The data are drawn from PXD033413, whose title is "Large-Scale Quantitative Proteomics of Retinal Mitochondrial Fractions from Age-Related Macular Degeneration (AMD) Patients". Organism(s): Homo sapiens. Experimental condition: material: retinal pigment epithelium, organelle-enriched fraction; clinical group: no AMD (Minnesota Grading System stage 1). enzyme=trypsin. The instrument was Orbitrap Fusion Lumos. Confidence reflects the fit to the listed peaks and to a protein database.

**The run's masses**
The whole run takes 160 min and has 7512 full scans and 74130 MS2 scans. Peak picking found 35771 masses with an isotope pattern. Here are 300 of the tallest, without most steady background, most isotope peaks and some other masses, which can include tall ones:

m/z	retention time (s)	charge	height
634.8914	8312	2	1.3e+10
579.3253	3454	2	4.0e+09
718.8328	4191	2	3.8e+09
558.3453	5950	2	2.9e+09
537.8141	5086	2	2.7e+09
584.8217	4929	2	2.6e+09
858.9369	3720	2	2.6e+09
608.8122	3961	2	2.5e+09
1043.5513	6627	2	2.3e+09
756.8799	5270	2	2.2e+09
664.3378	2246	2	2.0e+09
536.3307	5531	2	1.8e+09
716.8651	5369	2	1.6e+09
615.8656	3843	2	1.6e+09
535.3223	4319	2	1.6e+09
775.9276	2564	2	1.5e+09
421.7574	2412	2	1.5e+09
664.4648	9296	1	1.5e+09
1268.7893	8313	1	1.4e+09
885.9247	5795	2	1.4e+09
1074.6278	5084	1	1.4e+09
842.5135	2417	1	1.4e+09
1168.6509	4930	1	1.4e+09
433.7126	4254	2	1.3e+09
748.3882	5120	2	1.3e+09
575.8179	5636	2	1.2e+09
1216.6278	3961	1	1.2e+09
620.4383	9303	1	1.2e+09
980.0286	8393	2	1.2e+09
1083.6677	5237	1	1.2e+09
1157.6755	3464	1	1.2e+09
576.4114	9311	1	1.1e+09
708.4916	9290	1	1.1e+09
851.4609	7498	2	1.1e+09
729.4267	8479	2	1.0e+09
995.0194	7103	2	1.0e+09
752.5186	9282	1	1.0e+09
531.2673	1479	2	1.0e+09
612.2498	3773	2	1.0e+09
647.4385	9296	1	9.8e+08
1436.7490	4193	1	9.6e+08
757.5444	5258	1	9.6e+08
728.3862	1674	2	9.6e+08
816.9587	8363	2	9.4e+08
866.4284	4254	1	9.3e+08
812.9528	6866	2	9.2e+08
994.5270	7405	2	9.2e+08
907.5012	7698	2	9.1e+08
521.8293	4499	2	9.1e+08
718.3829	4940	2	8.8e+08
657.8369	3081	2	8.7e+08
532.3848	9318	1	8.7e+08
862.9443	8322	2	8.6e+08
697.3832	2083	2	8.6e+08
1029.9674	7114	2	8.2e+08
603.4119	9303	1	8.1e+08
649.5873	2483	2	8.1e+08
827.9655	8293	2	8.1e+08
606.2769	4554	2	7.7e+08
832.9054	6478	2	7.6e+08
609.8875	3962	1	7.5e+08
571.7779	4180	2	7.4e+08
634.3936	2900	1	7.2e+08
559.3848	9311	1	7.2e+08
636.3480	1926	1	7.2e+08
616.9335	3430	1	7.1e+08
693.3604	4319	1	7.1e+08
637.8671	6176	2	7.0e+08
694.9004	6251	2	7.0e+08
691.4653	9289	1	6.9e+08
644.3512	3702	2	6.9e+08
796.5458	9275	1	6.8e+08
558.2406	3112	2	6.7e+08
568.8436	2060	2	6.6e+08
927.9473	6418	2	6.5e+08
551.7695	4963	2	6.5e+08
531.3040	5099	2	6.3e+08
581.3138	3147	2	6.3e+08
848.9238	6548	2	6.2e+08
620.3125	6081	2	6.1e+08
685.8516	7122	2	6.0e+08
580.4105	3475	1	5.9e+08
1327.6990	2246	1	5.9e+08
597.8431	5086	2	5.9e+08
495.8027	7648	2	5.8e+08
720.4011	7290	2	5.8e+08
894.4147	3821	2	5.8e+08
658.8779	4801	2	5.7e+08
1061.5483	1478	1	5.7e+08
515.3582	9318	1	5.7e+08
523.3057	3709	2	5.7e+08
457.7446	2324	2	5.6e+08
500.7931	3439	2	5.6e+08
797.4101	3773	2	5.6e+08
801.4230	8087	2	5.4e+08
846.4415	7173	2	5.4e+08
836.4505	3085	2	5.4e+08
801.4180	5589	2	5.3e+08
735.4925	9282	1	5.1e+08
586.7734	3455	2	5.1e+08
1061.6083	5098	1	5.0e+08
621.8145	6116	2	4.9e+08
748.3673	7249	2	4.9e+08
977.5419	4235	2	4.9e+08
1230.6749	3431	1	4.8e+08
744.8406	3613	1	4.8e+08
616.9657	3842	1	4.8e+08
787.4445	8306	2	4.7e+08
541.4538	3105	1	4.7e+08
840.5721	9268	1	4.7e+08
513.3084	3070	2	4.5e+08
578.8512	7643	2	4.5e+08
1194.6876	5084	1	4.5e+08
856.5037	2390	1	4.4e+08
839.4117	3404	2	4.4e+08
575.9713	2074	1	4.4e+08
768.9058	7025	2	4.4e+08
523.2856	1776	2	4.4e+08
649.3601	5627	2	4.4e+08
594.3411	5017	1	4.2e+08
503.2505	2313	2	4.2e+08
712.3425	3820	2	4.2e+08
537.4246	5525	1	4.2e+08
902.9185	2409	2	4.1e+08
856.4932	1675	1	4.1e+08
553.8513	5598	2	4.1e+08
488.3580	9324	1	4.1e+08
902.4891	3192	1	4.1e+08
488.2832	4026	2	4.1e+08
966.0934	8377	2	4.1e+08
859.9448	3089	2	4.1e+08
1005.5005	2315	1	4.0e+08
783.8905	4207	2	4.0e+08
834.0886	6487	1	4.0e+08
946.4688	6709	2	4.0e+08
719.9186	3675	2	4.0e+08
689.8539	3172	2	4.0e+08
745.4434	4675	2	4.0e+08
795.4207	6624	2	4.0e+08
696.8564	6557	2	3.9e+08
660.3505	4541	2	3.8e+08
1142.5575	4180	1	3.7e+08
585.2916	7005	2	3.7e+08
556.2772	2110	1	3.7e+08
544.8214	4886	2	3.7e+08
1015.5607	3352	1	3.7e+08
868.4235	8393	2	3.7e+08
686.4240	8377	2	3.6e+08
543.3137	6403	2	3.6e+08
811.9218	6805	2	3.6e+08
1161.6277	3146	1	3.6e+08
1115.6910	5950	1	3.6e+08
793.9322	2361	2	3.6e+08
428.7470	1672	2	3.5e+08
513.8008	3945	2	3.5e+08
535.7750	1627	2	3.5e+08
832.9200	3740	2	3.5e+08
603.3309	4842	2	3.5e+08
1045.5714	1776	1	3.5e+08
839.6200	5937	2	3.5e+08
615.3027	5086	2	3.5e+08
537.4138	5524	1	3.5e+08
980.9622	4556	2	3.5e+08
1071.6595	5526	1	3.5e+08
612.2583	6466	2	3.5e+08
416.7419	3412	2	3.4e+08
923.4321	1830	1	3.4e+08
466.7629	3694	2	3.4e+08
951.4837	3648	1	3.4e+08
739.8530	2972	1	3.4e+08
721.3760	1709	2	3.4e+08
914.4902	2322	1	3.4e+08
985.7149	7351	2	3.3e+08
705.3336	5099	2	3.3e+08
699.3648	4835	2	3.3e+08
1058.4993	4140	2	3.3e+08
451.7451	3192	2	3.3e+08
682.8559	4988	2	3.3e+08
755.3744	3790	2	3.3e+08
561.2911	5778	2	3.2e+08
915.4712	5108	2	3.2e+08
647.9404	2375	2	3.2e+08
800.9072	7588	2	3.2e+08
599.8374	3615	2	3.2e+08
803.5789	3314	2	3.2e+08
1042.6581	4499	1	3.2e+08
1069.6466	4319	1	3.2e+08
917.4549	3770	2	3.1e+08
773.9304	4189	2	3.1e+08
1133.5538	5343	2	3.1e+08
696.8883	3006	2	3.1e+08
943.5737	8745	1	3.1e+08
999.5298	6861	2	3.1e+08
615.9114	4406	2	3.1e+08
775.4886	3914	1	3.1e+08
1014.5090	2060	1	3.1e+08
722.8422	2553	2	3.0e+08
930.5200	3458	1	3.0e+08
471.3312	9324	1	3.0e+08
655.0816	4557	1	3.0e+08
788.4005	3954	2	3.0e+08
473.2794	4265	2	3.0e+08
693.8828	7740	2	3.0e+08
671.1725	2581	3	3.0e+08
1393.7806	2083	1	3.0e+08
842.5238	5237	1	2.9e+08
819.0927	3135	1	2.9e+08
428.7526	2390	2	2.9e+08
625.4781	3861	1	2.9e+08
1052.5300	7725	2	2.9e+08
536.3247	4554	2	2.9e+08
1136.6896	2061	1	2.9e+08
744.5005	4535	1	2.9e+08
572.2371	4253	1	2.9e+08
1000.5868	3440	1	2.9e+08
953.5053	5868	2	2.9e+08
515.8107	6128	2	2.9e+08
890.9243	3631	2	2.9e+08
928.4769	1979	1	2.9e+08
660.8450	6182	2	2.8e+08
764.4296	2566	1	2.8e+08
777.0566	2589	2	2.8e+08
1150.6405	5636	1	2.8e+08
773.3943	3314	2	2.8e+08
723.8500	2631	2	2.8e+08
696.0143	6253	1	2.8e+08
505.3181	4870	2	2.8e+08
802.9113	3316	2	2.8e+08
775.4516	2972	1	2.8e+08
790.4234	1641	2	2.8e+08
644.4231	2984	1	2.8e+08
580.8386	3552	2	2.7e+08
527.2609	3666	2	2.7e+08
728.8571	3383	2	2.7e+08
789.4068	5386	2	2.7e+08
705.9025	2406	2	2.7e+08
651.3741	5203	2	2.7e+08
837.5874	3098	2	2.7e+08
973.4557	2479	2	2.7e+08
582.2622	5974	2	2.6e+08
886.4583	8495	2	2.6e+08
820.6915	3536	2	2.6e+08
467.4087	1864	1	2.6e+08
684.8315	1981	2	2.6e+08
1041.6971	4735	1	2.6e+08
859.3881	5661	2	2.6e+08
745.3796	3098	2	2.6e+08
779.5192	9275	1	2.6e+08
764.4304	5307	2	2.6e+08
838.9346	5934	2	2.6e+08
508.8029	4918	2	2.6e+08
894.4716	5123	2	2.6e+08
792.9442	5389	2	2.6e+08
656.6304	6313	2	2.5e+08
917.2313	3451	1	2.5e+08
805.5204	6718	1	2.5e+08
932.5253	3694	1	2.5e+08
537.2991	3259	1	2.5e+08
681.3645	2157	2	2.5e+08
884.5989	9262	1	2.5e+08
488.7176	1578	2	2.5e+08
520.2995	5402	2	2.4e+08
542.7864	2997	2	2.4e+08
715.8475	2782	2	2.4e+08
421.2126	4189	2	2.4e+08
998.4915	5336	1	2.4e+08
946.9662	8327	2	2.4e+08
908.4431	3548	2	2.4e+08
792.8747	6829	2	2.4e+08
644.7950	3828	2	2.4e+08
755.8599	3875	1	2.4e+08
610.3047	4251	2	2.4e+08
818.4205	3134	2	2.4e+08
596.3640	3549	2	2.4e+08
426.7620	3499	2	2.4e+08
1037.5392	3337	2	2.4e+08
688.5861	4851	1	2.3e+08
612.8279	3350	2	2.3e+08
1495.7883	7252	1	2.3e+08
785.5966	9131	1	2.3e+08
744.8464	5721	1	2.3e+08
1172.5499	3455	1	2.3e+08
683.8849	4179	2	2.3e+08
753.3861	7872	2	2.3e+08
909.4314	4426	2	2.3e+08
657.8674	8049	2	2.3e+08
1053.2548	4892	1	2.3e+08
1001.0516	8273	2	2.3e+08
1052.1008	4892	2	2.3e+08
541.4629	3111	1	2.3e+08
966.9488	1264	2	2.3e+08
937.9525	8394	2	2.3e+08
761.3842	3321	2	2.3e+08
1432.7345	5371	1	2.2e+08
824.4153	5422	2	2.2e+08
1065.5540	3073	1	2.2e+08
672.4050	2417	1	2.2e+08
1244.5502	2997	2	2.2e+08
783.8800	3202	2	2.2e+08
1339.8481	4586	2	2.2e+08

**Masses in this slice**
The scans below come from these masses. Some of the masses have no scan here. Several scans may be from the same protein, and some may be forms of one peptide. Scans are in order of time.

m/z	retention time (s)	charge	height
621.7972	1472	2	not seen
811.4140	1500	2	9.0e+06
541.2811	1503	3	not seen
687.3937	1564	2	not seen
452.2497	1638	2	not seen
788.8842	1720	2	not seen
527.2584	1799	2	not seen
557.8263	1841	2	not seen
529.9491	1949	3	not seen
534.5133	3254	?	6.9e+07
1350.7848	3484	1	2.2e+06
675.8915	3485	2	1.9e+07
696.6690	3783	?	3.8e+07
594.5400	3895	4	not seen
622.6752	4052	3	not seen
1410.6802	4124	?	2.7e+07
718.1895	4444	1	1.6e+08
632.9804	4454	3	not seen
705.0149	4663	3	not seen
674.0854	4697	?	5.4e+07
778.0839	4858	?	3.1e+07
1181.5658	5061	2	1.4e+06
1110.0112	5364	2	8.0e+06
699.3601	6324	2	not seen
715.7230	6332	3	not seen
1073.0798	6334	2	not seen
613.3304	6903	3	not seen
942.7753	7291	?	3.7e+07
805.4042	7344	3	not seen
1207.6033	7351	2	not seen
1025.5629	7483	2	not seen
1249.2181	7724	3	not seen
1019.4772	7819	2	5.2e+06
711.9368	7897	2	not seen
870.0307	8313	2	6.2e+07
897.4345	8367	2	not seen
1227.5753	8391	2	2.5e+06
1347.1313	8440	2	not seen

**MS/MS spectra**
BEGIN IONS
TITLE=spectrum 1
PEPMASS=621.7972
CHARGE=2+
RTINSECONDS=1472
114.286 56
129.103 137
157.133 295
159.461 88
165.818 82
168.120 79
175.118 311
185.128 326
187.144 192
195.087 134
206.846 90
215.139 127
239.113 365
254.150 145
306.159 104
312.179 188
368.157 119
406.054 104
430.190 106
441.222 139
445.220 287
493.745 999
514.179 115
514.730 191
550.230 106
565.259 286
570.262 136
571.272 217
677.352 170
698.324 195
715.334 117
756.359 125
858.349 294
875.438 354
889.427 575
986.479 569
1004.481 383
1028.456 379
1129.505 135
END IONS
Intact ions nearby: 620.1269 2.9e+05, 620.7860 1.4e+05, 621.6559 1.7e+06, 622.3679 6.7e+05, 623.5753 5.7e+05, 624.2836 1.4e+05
Suggested sequence: ITGLC[Carbamidomethyl]QEEHR
Reliability: 0.99
Fragment ions:
y1	175.118
a2	187.144
b2	215.139
b3-H2O	254.150
y2	312.179
y3	441.222
y8^2	514.730
y9^2	565.259
y4	570.262
y5	698.324
y6	858.349
y8	1028.456
y9	1129.505

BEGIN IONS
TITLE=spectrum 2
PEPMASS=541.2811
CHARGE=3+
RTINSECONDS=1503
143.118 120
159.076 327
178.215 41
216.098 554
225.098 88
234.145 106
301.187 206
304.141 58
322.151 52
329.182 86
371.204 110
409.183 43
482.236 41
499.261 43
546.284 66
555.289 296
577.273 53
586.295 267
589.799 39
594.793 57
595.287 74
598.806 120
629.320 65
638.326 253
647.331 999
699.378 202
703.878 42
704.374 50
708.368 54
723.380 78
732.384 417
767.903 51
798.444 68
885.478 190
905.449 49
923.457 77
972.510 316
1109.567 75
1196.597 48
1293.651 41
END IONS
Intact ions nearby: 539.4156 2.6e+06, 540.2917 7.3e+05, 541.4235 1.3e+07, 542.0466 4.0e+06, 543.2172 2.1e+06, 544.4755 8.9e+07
Suggested sequence: SAGLPSHSSVISQHSK
Reliability: 0.99
Fragment ions:
b2	159.076
b3	216.098
int(SH)	225.098
y2	234.145
a4	301.187
int(PSH-H2O)	304.141
int(PSH)	322.151
b4	329.182
y3	371.204
int(PSHS)	409.183
y4-NH3	482.236
y4	499.261
y10-H2O^2	546.284
y10^2	555.289
y5	586.295
y11-H2O^2	589.799
int(PSHSSV)	595.287
y11^2	598.806
y12-H2O^2	638.326
y12^2	647.331
y6	699.378
y13^2	703.878
y13^2 13C	704.374
y14-H2O^2	723.380
y14^2	732.384
y15^2	767.903
y7	798.444
y8	885.478
b10-H2O	905.449
b10	923.457
y9	972.510
y10	1109.567
y11	1196.597
y12	1293.651

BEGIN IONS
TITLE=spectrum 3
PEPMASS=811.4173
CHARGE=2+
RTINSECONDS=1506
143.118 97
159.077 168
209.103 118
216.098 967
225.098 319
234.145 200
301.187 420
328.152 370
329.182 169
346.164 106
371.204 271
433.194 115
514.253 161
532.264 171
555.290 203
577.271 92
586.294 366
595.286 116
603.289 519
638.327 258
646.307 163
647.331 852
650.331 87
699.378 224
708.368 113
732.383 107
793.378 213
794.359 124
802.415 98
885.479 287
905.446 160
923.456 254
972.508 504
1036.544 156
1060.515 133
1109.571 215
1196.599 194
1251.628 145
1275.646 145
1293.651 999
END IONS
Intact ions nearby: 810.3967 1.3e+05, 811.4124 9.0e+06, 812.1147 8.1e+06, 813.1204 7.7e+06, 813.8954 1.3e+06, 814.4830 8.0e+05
The same neutral mass as scan 2, in a different charge state and at about the same time. Recurring here: scan 2's y8, y9, y10, y10^2, y11, y12, y12^2 and y14^2.
Suggested sequence: SAGLPSHSSVISQHSK
Reliability: 0.99
Fragment ions:
b2	159.077
b3	216.098
int(SH)	225.098
y2	234.145
a4	301.187
b4	329.182
y3	371.204
y10^2	555.290
y5	586.294
int(PSHSSV)	595.286
y12-H2O^2	638.327
y12^2	647.331
b7	650.331
y6	699.378
y14^2	732.383
precursor-H2O^2	802.415
y8	885.479
b10-H2O	905.446
b10	923.456
y9	972.508
b11	1036.544
y10	1109.571
y11	1196.599
b13	1251.628
y12-H2O	1275.646
y12	1293.651

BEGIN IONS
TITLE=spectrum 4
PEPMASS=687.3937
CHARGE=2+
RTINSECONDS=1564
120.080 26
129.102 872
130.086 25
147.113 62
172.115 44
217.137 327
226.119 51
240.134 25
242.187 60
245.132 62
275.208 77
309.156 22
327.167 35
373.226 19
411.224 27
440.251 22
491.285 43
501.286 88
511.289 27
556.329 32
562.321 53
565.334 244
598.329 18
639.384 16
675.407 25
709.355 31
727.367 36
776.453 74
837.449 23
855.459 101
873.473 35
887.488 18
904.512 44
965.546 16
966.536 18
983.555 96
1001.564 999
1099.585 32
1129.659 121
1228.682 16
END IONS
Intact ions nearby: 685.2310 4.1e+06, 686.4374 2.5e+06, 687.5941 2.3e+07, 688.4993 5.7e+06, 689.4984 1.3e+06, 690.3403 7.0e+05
Suggested sequence: MIKPQTLASEKK
Reliability: 0.99
Fragment ions:
y1-H2O	129.102
y1-NH3	130.086
y1	147.113
a2	217.137
int(PQ)	226.119
int(IK)	242.187
b2	245.132
y2	275.208
int(PQT-H2O)	309.156
int(PQT)	327.167
b3	373.226
int(PQTL)	440.251
y4	491.285
y9^2	501.286
int(PQTLA)	511.289
y10-H2O^2	556.329
y5	562.321
y10^2	565.334
y6	675.407
y7	776.453
y8-NH3	887.488
y8	904.512
y9-H2O	983.555
y9	1001.564
b10	1099.585
y10	1129.659

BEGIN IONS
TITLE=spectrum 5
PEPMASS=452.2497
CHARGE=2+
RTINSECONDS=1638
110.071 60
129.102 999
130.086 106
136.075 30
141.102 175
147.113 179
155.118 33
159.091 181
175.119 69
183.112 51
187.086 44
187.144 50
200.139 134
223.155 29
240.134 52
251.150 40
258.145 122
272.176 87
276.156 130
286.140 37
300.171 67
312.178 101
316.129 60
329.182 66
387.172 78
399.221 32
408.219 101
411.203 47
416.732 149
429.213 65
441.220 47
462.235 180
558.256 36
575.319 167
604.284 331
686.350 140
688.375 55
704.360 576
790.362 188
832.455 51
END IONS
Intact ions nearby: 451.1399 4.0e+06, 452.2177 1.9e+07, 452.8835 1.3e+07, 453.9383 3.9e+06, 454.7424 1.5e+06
Suggested sequence: AKELWEK
Reliability: 0.99
Fragment ions:
y1-H2O	129.102
y1-NH3	130.086
y1	147.113
imm. W	159.091
b2-NH3	183.112
b2	200.139
y2-H2O	258.145
int(LW-CO)	272.176
y2	276.156
int(LW)	300.171
int(WE)	316.129
b3	329.182
y6-NH3^2	408.219
int(ELW-H2O)	411.203
y6^2	416.732
int(ELW)	429.213
y3	462.235
int(ELWE)	558.256
y4	575.319
y5-H2O	686.350
y5	704.360
y6	832.455

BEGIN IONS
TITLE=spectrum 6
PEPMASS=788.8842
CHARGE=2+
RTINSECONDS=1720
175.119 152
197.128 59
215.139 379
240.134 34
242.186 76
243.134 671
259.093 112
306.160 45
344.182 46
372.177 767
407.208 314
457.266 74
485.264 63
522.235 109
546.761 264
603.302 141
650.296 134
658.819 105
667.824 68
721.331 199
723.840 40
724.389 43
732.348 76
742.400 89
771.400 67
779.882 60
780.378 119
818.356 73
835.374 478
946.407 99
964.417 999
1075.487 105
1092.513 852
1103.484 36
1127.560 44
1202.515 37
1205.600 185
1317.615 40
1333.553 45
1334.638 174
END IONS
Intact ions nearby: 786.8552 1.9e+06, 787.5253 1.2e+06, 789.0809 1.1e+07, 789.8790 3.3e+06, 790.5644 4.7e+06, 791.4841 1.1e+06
Suggested sequence: LEEIKENAQDTMR
Reliability: 0.99
Fragment ions:
y1	175.119
a2	215.139
int(IK)	242.186
b2	243.134
int(EE)	259.093
y2	306.160
a3	344.182
b3	372.177
y3	407.208
a4	457.266
b4	485.264
y4	522.235
y9^2	546.761
y10^2	603.302
y5	650.296
y11-H2O^2	658.819
y11^2	667.824
y6	721.331
b6-H2O	724.389
y12^2	732.348
b6	742.400
precursor-H2O^2	779.882
precursor-NH3^2	780.378
y7-NH3	818.356
y7	835.374
y8-H2O	946.407
y8	964.417
y9-NH3	1075.487
y9	1092.513
y10	1205.600
y11-NH3	1317.615
y11	1334.638

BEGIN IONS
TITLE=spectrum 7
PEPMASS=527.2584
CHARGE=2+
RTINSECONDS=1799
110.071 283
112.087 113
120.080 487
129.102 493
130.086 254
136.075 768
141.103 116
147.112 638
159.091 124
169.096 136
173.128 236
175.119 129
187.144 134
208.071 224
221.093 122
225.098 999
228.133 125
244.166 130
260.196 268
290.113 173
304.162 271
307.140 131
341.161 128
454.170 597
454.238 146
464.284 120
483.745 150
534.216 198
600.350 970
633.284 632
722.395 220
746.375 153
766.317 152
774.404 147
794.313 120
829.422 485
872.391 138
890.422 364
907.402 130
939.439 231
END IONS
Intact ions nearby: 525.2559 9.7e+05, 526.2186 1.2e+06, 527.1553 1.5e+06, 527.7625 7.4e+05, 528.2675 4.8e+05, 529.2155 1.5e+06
Suggested sequence: SHNDPGWLK
Reliability: 0.90
Other possibilities: SHNDPGWIK - 0.05
Fragment ions for the first candidate:
imm. H	110.071
y1-H2O	129.102
y1-NH3	130.086
y1	147.112
imm. W	159.091
b2	225.098
y2	260.196
int(PGW)	341.161
b4	454.170
y8^2	483.745
y5	600.350
b7	794.313
y7	829.422
b8	907.402

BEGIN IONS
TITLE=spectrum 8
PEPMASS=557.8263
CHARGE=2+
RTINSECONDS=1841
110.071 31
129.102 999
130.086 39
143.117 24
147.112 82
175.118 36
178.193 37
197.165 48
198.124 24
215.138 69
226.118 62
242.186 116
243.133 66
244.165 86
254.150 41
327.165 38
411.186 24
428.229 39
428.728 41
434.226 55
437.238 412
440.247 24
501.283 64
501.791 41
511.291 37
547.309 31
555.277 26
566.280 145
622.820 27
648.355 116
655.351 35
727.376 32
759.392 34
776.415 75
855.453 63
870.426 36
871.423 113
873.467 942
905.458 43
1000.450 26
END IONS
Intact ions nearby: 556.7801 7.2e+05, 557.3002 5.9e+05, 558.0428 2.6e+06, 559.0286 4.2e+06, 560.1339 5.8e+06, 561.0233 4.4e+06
Suggested sequence: IKPQTLASEK
Reliability: 0.99
Fragment ions:
y1-H2O	129.102
y1-NH3	130.086
y1	147.112
int(PQ-CO)	198.124
int(TL)	215.138
int(PQ)	226.118
b2	242.186
int(PQT)	327.165
y8-H2O^2	428.229
y8-NH3^2	428.728
y4	434.226
y8^2	437.238
int(PQTL)	440.247
y9^2	501.283
int(PQTLA)	511.291
y5	547.309
y6	648.355
y7-NH3	759.392
y7	776.415
y8-H2O	855.453
y8	873.467

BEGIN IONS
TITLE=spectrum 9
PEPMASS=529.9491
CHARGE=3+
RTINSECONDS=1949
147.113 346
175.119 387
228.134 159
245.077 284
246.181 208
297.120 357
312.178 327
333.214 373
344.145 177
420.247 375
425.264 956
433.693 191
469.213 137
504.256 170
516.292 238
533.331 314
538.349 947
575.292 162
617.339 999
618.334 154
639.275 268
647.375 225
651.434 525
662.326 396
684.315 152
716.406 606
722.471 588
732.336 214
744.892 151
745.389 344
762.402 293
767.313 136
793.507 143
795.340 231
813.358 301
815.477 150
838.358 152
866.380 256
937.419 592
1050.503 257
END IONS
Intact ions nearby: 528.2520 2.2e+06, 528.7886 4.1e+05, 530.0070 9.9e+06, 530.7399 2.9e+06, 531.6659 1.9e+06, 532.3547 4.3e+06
Suggested sequence: VGNGHSNEAALILHR
Reliability: 0.99
Fragment ions:
y1	175.119
y2	312.178
y3	425.264
b9^2	433.693
b10^2	469.213
y4	538.349
y5	651.434
y6	722.471
y14^2	744.892
y7	793.507
b8	795.340
b9	866.380
b10	937.419
b11	1050.503

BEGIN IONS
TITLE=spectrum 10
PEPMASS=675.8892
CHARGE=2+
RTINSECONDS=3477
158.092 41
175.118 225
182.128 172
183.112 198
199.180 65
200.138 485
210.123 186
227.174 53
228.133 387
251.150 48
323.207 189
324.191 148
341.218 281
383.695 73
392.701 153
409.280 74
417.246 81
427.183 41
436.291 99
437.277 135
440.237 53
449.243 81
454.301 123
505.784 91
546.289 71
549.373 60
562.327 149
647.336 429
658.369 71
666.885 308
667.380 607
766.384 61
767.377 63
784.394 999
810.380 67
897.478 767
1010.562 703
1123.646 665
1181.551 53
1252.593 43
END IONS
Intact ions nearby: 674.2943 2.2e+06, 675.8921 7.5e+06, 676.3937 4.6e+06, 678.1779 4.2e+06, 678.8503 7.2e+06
Suggested sequence: QVILLHTELER
Reliability: 0.99
Fragment ions:
y1-NH3	158.092
y1	175.118
int(IL-CO)	199.180
a2	200.138
b2-H2O	210.123
int(IL)	227.174
b2	228.133
int(LH)	251.150
b3-H2O	323.207
b3-NH3	324.191
b3	341.218
y6-H2O^2	383.695
y6^2	392.701
y3	417.246
b4-H2O	436.291
b4-NH3	437.277
y7-H2O^2	440.237
y7^2	449.243
b4	454.301
y8^2	505.784
y4	546.289
b5-H2O	549.373
y9^2	562.327
y5	647.336
precursor-H2O^2	666.885
precursor-NH3^2	667.380
y6-H2O	766.384
y6	784.394
y7	897.478
y8	1010.562
y9	1123.646

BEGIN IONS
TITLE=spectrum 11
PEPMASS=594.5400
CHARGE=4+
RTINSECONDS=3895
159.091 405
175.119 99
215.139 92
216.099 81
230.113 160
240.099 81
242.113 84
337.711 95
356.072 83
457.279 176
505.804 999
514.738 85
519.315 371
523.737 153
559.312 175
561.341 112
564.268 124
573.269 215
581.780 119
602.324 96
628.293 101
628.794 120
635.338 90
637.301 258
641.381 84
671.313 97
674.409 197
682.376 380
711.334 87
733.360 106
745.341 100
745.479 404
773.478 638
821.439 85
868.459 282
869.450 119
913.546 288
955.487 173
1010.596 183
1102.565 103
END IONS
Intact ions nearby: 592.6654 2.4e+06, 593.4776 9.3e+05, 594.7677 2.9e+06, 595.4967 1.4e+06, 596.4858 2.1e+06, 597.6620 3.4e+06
Suggested sequence: EDGKHHEVNVQFSWYGTTIK
Reliability: 0.90
Fragment ions:
imm. W	159.091
b9-H2O^2	514.738
y5	519.315
b9^2	523.737
b10-H2O^2	564.268
b10^2	573.269
b11-H2O^2	628.293
b11-NH3^2	628.794
b11^2	637.301
y6	682.376
b13-H2O^2	745.341
y7	868.459
y8	955.487
y9	1102.565

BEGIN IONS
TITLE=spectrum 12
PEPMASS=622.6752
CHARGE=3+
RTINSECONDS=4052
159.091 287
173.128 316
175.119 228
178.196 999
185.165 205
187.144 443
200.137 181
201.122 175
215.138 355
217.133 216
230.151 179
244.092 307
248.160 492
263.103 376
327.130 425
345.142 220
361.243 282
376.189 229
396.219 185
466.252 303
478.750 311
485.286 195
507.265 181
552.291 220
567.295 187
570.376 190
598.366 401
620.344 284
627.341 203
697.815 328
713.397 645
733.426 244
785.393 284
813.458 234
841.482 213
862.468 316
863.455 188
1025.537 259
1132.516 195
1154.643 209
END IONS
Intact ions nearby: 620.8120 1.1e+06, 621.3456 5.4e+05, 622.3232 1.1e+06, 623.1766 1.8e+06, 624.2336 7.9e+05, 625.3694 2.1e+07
Suggested sequence: RQTVLDKYELLTQMK
Reliability: 0.99
Fragment ions:
b4	485.286
y4	507.265
b9^2	567.295
a5	570.376
b5	598.366
y5	620.344
b6	713.397
y6	733.426
b7	841.482
y7	862.468
y8	1025.537

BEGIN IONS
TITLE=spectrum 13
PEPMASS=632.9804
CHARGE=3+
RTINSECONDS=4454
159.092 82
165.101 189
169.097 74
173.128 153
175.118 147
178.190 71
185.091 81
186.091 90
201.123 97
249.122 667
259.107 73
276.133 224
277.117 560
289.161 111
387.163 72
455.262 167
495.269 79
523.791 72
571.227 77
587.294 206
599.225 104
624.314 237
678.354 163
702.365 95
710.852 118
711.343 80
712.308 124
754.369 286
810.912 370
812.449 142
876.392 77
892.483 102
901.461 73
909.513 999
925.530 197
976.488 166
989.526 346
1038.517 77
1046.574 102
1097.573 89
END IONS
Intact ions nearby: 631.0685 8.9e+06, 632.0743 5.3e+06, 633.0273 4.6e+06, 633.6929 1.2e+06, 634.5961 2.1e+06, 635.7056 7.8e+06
Suggested sequence: FELSMNEHPPQGEILR
Reliability: 0.90
Fragment ions:
int(LS-CO)	173.128
y1	175.118
int(LS)	201.123
a2	249.122
b2-H2O	259.107
b2	277.117
y8^2	455.262
y9^2	523.791
y12^2	710.852
y13^2	754.369
y14^2	810.912
y8-NH3	892.483
y8	909.513
y9	1046.574

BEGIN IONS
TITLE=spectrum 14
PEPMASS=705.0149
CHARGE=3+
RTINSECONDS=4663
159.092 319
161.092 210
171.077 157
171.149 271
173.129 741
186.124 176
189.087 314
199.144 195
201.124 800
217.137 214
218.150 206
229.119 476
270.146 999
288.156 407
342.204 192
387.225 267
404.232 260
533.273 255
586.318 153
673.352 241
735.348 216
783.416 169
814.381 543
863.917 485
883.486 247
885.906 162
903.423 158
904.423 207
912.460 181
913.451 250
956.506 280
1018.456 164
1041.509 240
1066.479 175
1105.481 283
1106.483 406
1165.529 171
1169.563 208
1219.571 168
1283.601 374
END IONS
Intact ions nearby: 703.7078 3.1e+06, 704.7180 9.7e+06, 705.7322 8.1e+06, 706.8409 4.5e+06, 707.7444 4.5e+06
Suggested sequence: TSVVVGTWNQEEHIEWAK
Reliability: 0.99
Fragment ions:
imm. W	159.092
a2	161.092
b2-H2O	171.077
int(VV-CO)	171.149
b2	189.087
int(VV)	199.144
y2-NH3	201.124
y2	218.150
b3-H2O	270.146
b3	288.156
b4	387.225
y3	404.232
y4	533.273
y11^2	735.348
y6	783.416
y13^2	814.381
y14^2	863.917
y7	912.460
y15^2	913.451
y8	1041.509
y9	1169.563
y10	1283.601

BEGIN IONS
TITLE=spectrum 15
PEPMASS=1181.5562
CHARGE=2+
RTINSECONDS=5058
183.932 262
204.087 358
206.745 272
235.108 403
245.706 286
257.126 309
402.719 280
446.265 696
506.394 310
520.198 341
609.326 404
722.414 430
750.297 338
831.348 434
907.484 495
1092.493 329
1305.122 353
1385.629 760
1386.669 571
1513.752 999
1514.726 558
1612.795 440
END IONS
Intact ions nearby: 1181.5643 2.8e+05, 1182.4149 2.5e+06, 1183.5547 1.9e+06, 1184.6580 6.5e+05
Suggested sequence: DFQEETVKDYEAGQLYGLEK
Reliability: 0.90
Fragment ions:
a2	235.108
int(AGQ)	257.126
y4	446.265
b4	520.198
y5	609.326
y6	722.414
b6	750.297
b7-H2O	831.348
y8	907.484
b9	1092.493
y13	1513.752
y14	1612.795

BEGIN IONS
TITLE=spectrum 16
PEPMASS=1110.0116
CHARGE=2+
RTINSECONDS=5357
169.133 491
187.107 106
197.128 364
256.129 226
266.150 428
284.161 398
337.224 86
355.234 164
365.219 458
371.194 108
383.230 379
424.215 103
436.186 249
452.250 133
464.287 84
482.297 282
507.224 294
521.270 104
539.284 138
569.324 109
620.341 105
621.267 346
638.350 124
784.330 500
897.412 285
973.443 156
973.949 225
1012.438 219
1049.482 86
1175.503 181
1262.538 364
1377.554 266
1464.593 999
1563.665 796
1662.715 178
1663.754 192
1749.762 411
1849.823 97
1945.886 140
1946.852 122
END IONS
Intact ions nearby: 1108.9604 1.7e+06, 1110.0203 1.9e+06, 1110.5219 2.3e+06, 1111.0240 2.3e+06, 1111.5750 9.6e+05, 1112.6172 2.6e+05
Suggested sequence: no peptide assigned

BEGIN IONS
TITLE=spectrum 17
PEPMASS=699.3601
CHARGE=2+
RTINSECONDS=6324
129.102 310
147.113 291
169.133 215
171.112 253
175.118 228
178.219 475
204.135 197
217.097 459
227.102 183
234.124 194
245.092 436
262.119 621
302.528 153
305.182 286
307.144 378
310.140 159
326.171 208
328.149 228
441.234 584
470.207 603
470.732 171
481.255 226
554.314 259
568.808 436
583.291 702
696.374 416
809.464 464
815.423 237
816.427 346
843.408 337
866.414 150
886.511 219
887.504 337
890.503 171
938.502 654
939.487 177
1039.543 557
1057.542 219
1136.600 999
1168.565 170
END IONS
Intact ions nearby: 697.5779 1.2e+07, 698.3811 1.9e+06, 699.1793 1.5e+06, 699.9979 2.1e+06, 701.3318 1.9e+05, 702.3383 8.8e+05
Suggested sequence: FNPTELIIYC[Carbamidomethyl]K
Reliability: 0.99
Fragment ions:
y1-H2O	129.102
y1	147.113
a2	234.124
b2-NH3	245.092
b2	262.119
y2	307.144
int(PTE-H2O)	310.140
int(PTE)	328.149
int(PTEL)	441.234
y3	470.207
int(PTELI)	554.314
y9^2	568.808
y4	583.291
y5	696.374
y6	809.464
b7	815.423
y7	938.502
y8	1039.543
y9	1136.600

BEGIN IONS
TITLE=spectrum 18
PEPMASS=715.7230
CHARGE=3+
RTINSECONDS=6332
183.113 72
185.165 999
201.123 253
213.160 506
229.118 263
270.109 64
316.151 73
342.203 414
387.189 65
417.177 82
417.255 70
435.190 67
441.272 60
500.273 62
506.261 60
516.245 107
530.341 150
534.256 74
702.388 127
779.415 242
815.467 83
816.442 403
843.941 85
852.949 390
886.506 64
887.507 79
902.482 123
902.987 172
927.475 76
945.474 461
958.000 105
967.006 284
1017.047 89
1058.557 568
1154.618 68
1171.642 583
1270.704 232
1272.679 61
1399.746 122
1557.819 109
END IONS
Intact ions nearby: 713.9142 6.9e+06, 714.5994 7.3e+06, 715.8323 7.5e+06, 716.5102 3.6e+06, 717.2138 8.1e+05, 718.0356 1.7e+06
Suggested sequence: IVEVFGTEVLLENGDINRK
Reliability: 0.99
Fragment ions:
a2	185.165
int(VE-CO)	201.123
b2	213.160
int(VE)	229.118
b3	342.203
int(GTEV)	387.189
y3	417.255
int(FGTE)	435.190
b4	441.272
y4	530.341
y6	702.388
y14^2	779.415
y15-H2O^2	843.941
y15^2	852.949
y16^2	902.482
y16^2 13C	902.987
y8	945.474
y17-H2O^2	958.000
y17^2	967.006
y9	1058.557
y10-NH3	1154.618
y10	1171.642
y11	1270.704
y12	1399.746
y14	1557.819

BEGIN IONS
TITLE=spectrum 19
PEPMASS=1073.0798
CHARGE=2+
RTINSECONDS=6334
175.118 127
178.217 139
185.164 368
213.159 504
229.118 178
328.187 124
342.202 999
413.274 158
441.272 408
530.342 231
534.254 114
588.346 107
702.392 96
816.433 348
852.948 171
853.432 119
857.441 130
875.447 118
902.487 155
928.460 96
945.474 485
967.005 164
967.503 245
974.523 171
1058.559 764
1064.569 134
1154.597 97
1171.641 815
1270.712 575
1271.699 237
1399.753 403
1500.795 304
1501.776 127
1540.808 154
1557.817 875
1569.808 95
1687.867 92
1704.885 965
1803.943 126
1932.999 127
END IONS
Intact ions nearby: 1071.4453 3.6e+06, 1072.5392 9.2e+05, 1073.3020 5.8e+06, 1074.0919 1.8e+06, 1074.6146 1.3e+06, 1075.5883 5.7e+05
The same neutral mass as scan 18, in a different charge state and at about the same time. The peaks in common include scan 18's y9, y10, y11, y12, y14, y15^2, y16^2 and y17^2.
Suggested sequence: IVEVFGTEVLLENGDINRK
Reliability: 0.99
Fragment ions:
a2	185.164
b2	213.159
int(VE)	229.118
int(VEV)	328.187
b3	342.202
a4	413.274
b4	441.272
y4	530.342
b5	588.346
y6	702.392
y7	816.433
y15^2	852.948
b8-H2O	857.441
b8	875.447
y16^2	902.487
y8	945.474
y17^2	967.005
y17^2 13C	967.503
b9	974.523
y9	1058.559
precursor-NH3^2	1064.569
y10	1171.641
y11	1270.712
y12	1399.753
b14	1500.795
y14-NH3	1540.808
y14	1557.817
y15-NH3	1687.867
y15	1704.885
y16	1803.943
y17	1932.999

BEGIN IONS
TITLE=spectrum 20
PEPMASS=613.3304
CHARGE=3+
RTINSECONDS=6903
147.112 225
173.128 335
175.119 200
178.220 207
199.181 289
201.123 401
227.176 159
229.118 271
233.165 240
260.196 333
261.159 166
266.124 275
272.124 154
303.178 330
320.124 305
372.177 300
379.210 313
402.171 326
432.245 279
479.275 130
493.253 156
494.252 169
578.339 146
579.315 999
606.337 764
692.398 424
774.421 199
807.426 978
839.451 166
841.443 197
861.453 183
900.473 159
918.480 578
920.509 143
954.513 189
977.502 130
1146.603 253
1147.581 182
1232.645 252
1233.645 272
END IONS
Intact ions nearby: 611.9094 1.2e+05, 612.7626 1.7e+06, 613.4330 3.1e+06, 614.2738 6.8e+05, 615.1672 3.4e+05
Suggested sequence: GAVGAHLPASGLDIFGDLK
Reliability: 0.99
Fragment ions:
y1	147.112
int(LD-CO)	201.123
int(LD)	229.118
int(IF-CO)	233.165
y2	260.196
int(IF)	261.159
int(GAH)	266.124
int(FGD)	320.124
int(GAHL)	379.210
y4	432.245
b6	493.253
a7	578.339
y5	579.315
b7	606.337
y6	692.398
b9	774.421
y7	807.426
b10	861.453
b11-H2O	900.473
b11	918.480
y8	920.509
b13	1146.603
y12	1232.645
y12 13C	1233.645

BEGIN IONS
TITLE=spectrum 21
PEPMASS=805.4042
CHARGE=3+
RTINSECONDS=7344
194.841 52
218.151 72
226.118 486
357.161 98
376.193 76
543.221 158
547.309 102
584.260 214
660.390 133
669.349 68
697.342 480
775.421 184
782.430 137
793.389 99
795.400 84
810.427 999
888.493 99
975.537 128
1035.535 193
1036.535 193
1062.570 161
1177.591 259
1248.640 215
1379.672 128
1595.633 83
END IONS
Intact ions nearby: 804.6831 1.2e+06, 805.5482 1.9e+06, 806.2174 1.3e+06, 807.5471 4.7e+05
Suggested sequence: NGQHFIIPQMADSSLDLSELAK
Reliability: 0.99
Fragment ions:
y2	218.151
int(PQ)	226.118
int(PQM)	357.161
int(PQMAD)	543.221
y5	547.309
b5	584.260
y6	660.390
a6	669.349
b6	697.342
y7	775.421
a7	782.430
b7-NH3	793.389
b7	810.427
y8	888.493
y9	975.537
b9	1035.535
b9 13C	1036.535
y10	1062.570
y11	1177.591
y12	1248.640
y13	1379.672

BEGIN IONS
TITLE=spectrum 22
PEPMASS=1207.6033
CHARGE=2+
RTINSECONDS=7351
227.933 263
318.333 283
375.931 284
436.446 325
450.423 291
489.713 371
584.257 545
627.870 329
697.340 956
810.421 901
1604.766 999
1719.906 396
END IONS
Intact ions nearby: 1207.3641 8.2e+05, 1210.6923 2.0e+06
The same neutral mass as scan 21, at another charge and at about the same time. Recurring here: that scan's b5, b6 and b7.
Suggested sequence: NGQHFIIPQMADSSLDLSELAK
Reliability: 0.60
Fragment ions:
b5	584.257
b6	697.340
b7	810.421
y15	1604.766

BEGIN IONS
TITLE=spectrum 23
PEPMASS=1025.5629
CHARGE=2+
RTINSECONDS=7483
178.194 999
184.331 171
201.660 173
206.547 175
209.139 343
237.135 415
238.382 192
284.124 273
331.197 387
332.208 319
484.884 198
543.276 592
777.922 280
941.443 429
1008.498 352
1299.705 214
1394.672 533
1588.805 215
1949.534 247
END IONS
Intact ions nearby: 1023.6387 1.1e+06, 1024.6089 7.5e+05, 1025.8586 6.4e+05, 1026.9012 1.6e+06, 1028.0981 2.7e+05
Suggested sequence: HVLLLGFTPLSESIPDSPK
Reliability: 0.60
Fragment ions:
a2	209.139
b2	237.135
y3	331.197
b3-H2O	332.208
y5	543.276
y9-H2O	941.443

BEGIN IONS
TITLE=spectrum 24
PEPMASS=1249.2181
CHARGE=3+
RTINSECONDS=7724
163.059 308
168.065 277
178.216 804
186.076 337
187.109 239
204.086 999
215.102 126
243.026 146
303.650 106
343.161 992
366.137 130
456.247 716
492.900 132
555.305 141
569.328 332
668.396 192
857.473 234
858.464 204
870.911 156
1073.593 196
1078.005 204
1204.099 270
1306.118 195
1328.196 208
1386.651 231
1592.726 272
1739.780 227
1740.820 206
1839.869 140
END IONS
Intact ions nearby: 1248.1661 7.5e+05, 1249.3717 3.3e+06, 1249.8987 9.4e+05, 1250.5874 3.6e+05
Suggested sequence: DVQIIVFPEDGIHGFN[Glycan:HexNAc2Hex7]FTR picked at isotope +1
Reliability: 0.90
Fragment ions:
ox HexNAc-2H2O	168.065
ox HexNAc-H2O	186.076
a2	187.109
ox HexNAc	204.086
b2	215.102
b3	343.161
ox HexHexNAc	366.137
b4	456.247
b5	569.328
b6	668.396
Y1^2	1204.099
Y3^2	1386.651

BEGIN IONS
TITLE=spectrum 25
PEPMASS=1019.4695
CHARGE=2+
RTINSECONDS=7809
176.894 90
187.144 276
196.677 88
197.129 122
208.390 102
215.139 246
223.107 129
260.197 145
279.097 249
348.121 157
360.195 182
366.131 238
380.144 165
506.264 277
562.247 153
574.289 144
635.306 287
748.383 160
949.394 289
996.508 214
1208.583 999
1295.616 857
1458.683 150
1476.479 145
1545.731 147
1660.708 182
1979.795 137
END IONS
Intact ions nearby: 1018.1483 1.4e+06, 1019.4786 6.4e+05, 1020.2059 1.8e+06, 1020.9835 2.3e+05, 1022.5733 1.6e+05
Suggested sequence: LTYDSYSPDTFLEMDLK
Reliability: 0.99
Fragment ions:
a2	187.144
b2-H2O	197.129
b2	215.139
y2	260.197
int(YD)	279.097
int(YDS-H2O)	348.121
b3-H2O	360.195
int(YDS)	366.131
int(TYD)	380.144
y4	506.264
b5-H2O	562.247
int(PDTFL)	574.289
y5	635.306
y6	748.383
y8	996.508
y10	1208.583
y11	1295.616
y12	1458.683
y13	1545.731

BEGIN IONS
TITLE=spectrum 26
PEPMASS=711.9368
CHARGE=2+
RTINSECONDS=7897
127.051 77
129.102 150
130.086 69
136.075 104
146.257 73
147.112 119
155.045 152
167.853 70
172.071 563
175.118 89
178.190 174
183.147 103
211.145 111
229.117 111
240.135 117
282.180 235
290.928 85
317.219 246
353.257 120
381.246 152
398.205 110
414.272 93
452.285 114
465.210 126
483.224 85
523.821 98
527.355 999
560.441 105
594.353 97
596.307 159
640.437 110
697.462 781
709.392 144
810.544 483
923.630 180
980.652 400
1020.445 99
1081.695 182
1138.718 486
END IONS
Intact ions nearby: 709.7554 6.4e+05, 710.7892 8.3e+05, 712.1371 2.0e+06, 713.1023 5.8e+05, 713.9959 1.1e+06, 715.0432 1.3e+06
Suggested sequence: GNIGTGLLGLPLAVK
Reliability: 0.99
Fragment ions:
y1-H2O	129.102
y1-NH3	130.086
y1	147.112
b2-NH3	155.045
b2	172.071
int(LP-CO)	183.147
int(LP)	211.145
int(PLA)	282.180
y3	317.219
int(LGLP)	381.246
b6-NH3	483.224
y5	527.355
b7-NH3	596.307
y6	640.437
y7	697.462
b8-NH3	709.392
y8	810.544
y9	923.630
y10	980.652
y11	1081.695
y12	1138.718

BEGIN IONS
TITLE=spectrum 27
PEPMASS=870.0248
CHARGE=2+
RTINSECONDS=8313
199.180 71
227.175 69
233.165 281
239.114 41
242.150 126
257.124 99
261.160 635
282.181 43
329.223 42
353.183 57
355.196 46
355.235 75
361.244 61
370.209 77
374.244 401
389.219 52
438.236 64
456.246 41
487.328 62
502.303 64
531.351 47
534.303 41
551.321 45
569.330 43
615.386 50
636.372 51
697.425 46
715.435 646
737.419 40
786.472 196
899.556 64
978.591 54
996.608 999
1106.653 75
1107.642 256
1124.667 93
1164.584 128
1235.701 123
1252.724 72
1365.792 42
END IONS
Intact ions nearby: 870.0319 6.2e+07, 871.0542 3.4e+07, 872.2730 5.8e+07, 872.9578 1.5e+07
Suggested sequence: LFLLQQPLAPSGLTLK
Reliability: 0.99
Fragment ions:
int(LL-CO)	199.180
int(LL)	227.175
a2	233.165
int(LQ)	242.150
int(QQ)	257.124
b2	261.160
int(PLA)	282.181
int(PSGL)	355.196
int(LLQ)	355.235
y3	361.244
int(LQQ)	370.209
b3	374.244
int(PSGLT)	456.246
b4	487.328
int(FLLQ)	502.303
y5	531.351
int(PSGLTL)	569.330
b5	615.386
y7-H2O	697.425
y7	715.435
y8	786.472
y9	899.556
y10-H2O	978.591
y10	996.608
y11-H2O	1106.653
y11-NH3	1107.642
y11	1124.667
y12-NH3	1235.701
y12	1252.724

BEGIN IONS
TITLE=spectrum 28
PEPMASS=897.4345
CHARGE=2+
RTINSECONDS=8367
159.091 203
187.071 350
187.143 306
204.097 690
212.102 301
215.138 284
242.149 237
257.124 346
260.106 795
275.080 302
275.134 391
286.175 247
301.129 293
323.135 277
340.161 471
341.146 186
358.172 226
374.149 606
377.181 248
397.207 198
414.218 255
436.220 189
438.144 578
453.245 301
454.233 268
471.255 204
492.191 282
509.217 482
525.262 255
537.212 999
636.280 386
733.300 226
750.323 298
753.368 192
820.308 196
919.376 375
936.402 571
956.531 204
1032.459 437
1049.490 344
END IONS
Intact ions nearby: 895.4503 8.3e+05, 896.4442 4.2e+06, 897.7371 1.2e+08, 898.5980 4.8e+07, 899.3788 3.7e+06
Suggested sequence: VC[Carbamidomethyl]NYVNWIQQTIAAN
Reliability: 0.99
Fragment ions:
imm. W	159.091
y2-NH3	187.071
int(TI-CO)	187.143
y2	204.097
int(TI)	215.138
int(IQ)	242.149
y3-H2O	257.124
b2	260.106
int(C[Carbamidomethyl]N)	275.080
y3	275.134
int(TIA)	286.175
int(NW)	301.129
int(QQT-H2O)	340.161
int(QQT)	358.172
b3	374.149
int(NYV)	377.181
int(C[Carbamidomethyl]NY)	438.144
y5-H2O	471.255
a4	509.217
b4	537.212
b5	636.280
b6-NH3	733.300
b6	750.323
b7-NH3	919.376
b7	936.402
b8-NH3	1032.459
b8	1049.490

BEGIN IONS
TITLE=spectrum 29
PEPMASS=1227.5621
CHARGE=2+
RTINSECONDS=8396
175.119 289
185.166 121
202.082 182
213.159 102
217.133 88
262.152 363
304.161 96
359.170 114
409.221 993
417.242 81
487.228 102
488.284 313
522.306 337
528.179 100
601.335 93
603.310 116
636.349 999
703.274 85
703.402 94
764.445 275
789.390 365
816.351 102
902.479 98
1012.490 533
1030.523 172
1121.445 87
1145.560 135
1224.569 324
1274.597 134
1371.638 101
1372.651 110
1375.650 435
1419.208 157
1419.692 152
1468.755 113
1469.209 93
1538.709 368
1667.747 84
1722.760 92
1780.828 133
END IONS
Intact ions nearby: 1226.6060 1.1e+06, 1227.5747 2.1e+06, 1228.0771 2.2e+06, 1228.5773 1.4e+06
Suggested sequence: SNLDPFNQYTEDQIWDALER
Reliability: 0.99
Fragment ions:
y1	175.119
b2	202.082
y2	304.161
int(PFN)	359.170
y3	417.242
int(PFNQ)	487.228
y4	488.284
y5	603.310
y6	789.390
y7	902.479
y8	1030.523
y9	1145.560
y10	1274.597
y11	1375.650
y12	1538.709
y14	1780.828

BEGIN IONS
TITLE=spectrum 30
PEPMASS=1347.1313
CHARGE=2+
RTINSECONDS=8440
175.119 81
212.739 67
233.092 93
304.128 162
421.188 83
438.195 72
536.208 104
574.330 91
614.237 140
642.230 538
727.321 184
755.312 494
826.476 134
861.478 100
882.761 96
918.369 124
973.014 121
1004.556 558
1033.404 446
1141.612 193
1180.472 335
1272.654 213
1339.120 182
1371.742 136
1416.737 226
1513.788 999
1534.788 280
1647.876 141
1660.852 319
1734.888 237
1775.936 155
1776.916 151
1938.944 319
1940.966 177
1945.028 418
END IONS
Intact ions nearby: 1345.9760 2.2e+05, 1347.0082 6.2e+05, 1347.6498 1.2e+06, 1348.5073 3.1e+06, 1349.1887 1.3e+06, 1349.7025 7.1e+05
Suggested sequence: NTC[Carbamidomethyl]EHIYDFPPLSEELISEMIR
Reliability: 0.90
Fragment ions:
y1	175.119
a5	614.237
b5	642.230
a6	727.321
b6	755.312
y7	861.478
b7	918.369
b8	1033.404
b9	1180.472
y12	1416.737
y13	1513.788
y14	1660.852
y16	1938.944

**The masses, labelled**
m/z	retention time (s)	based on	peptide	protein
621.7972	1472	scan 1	ITGLC[Carbamidomethyl]QEEHR	MRPS18A
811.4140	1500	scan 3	SAGLPSHSSVISQHSK	KGD4
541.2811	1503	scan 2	SAGLPSHSSVISQHSK	KGD4
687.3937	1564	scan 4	MIKPQTLASEKK	PRXL2A
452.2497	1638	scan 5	AKELWEK	PRXL2A
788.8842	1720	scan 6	LEEIKENAQDTMR	TOR1AIP2
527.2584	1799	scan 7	SHNDPGWLK	MAN2A1 (or a close relative)
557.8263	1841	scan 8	IKPQTLASEK	PRXL2A
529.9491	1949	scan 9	VGNGHSNEAALILHR	MAN2A1
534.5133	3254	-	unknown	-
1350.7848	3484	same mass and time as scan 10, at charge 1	QVILLHTELER	DCAKD
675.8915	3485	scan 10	QVILLHTELER	DCAKD
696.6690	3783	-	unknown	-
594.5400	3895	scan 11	EDGKHHEVNVQFSWYGTTIK	MAN2A1
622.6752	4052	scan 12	RQTVLDKYELLTQMK	VPS37A
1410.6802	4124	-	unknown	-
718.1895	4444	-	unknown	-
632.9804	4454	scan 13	FELSMNEHPPQGEILR	CDHR1
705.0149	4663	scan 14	TSVVVGTWNQEEHIEWAK	ERLEC1
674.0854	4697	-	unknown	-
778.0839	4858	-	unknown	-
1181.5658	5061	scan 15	DFQEETVKDYEAGQLYGLEK	LARP1
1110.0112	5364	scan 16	unknown	-
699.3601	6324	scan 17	FNPTELIIYC[Carbamidomethyl]K	MTMR10
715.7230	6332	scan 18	IVEVFGTEVLLENGDINRK	DCAKD
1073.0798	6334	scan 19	IVEVFGTEVLLENGDINRK	DCAKD
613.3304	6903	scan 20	GAVGAHLPASGLDIFGDLK	SEC11C
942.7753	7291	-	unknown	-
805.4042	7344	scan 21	NGQHFIIPQMADSSLDLSELAK	GIT2
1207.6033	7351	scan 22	NGQHFIIPQMADSSLDLSELAK (uncertain)	GIT2, if the peptide is right
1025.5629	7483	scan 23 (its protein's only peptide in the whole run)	HVLLLGFTPLSESIPDSPK (uncertain)	FAXDC2, if the peptide is right (rests on one peptide)
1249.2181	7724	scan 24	DVQIIVFPEDGIHGFN[Glycan:HexNAc2Hex7]FTR picked at isotope +1	BTD
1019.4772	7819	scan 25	LTYDSYSPDTFLEMDLK	MAN2A1
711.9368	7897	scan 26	GNIGTGLLGLPLAVK	SLC36A1
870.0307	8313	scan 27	LFLLQQPLAPSGLTLK	RHBDD2
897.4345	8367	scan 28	VC[Carbamidomethyl]NYVNWIQQTIAAN	Trypsin (P00761) of Sus scrofa, a contaminant
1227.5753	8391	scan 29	SNLDPFNQYTEDQIWDALER	ABCC5
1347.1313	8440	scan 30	NTC[Carbamidomethyl]EHIYDFPPLSEELISEMIR	UNC119

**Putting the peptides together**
- Scans 4, 5 and 8: 3 peptides of Peroxiredoxin-like 2A (PRXL2A, Q9BRX8). These scans cover residues 66-72 and 218-229 of its 229 residues.
- Scans 7, 9, 11 and 25: 4 peptides of Alpha-mannosidase 2 (MAN2A1, Q16706). These scans cover residues 174-182, 612-628, 782-801 and 1058-1072 of its 1144 residues. 1 of the peptides could also come from a close relative.
- Scans 10, 18 and 19: 2 peptides of Dephospho-CoA kinase domain-containing protein (DCAKD, Q8WVC6). These scans cover residues 49-67 and 188-198 of its 231 residues.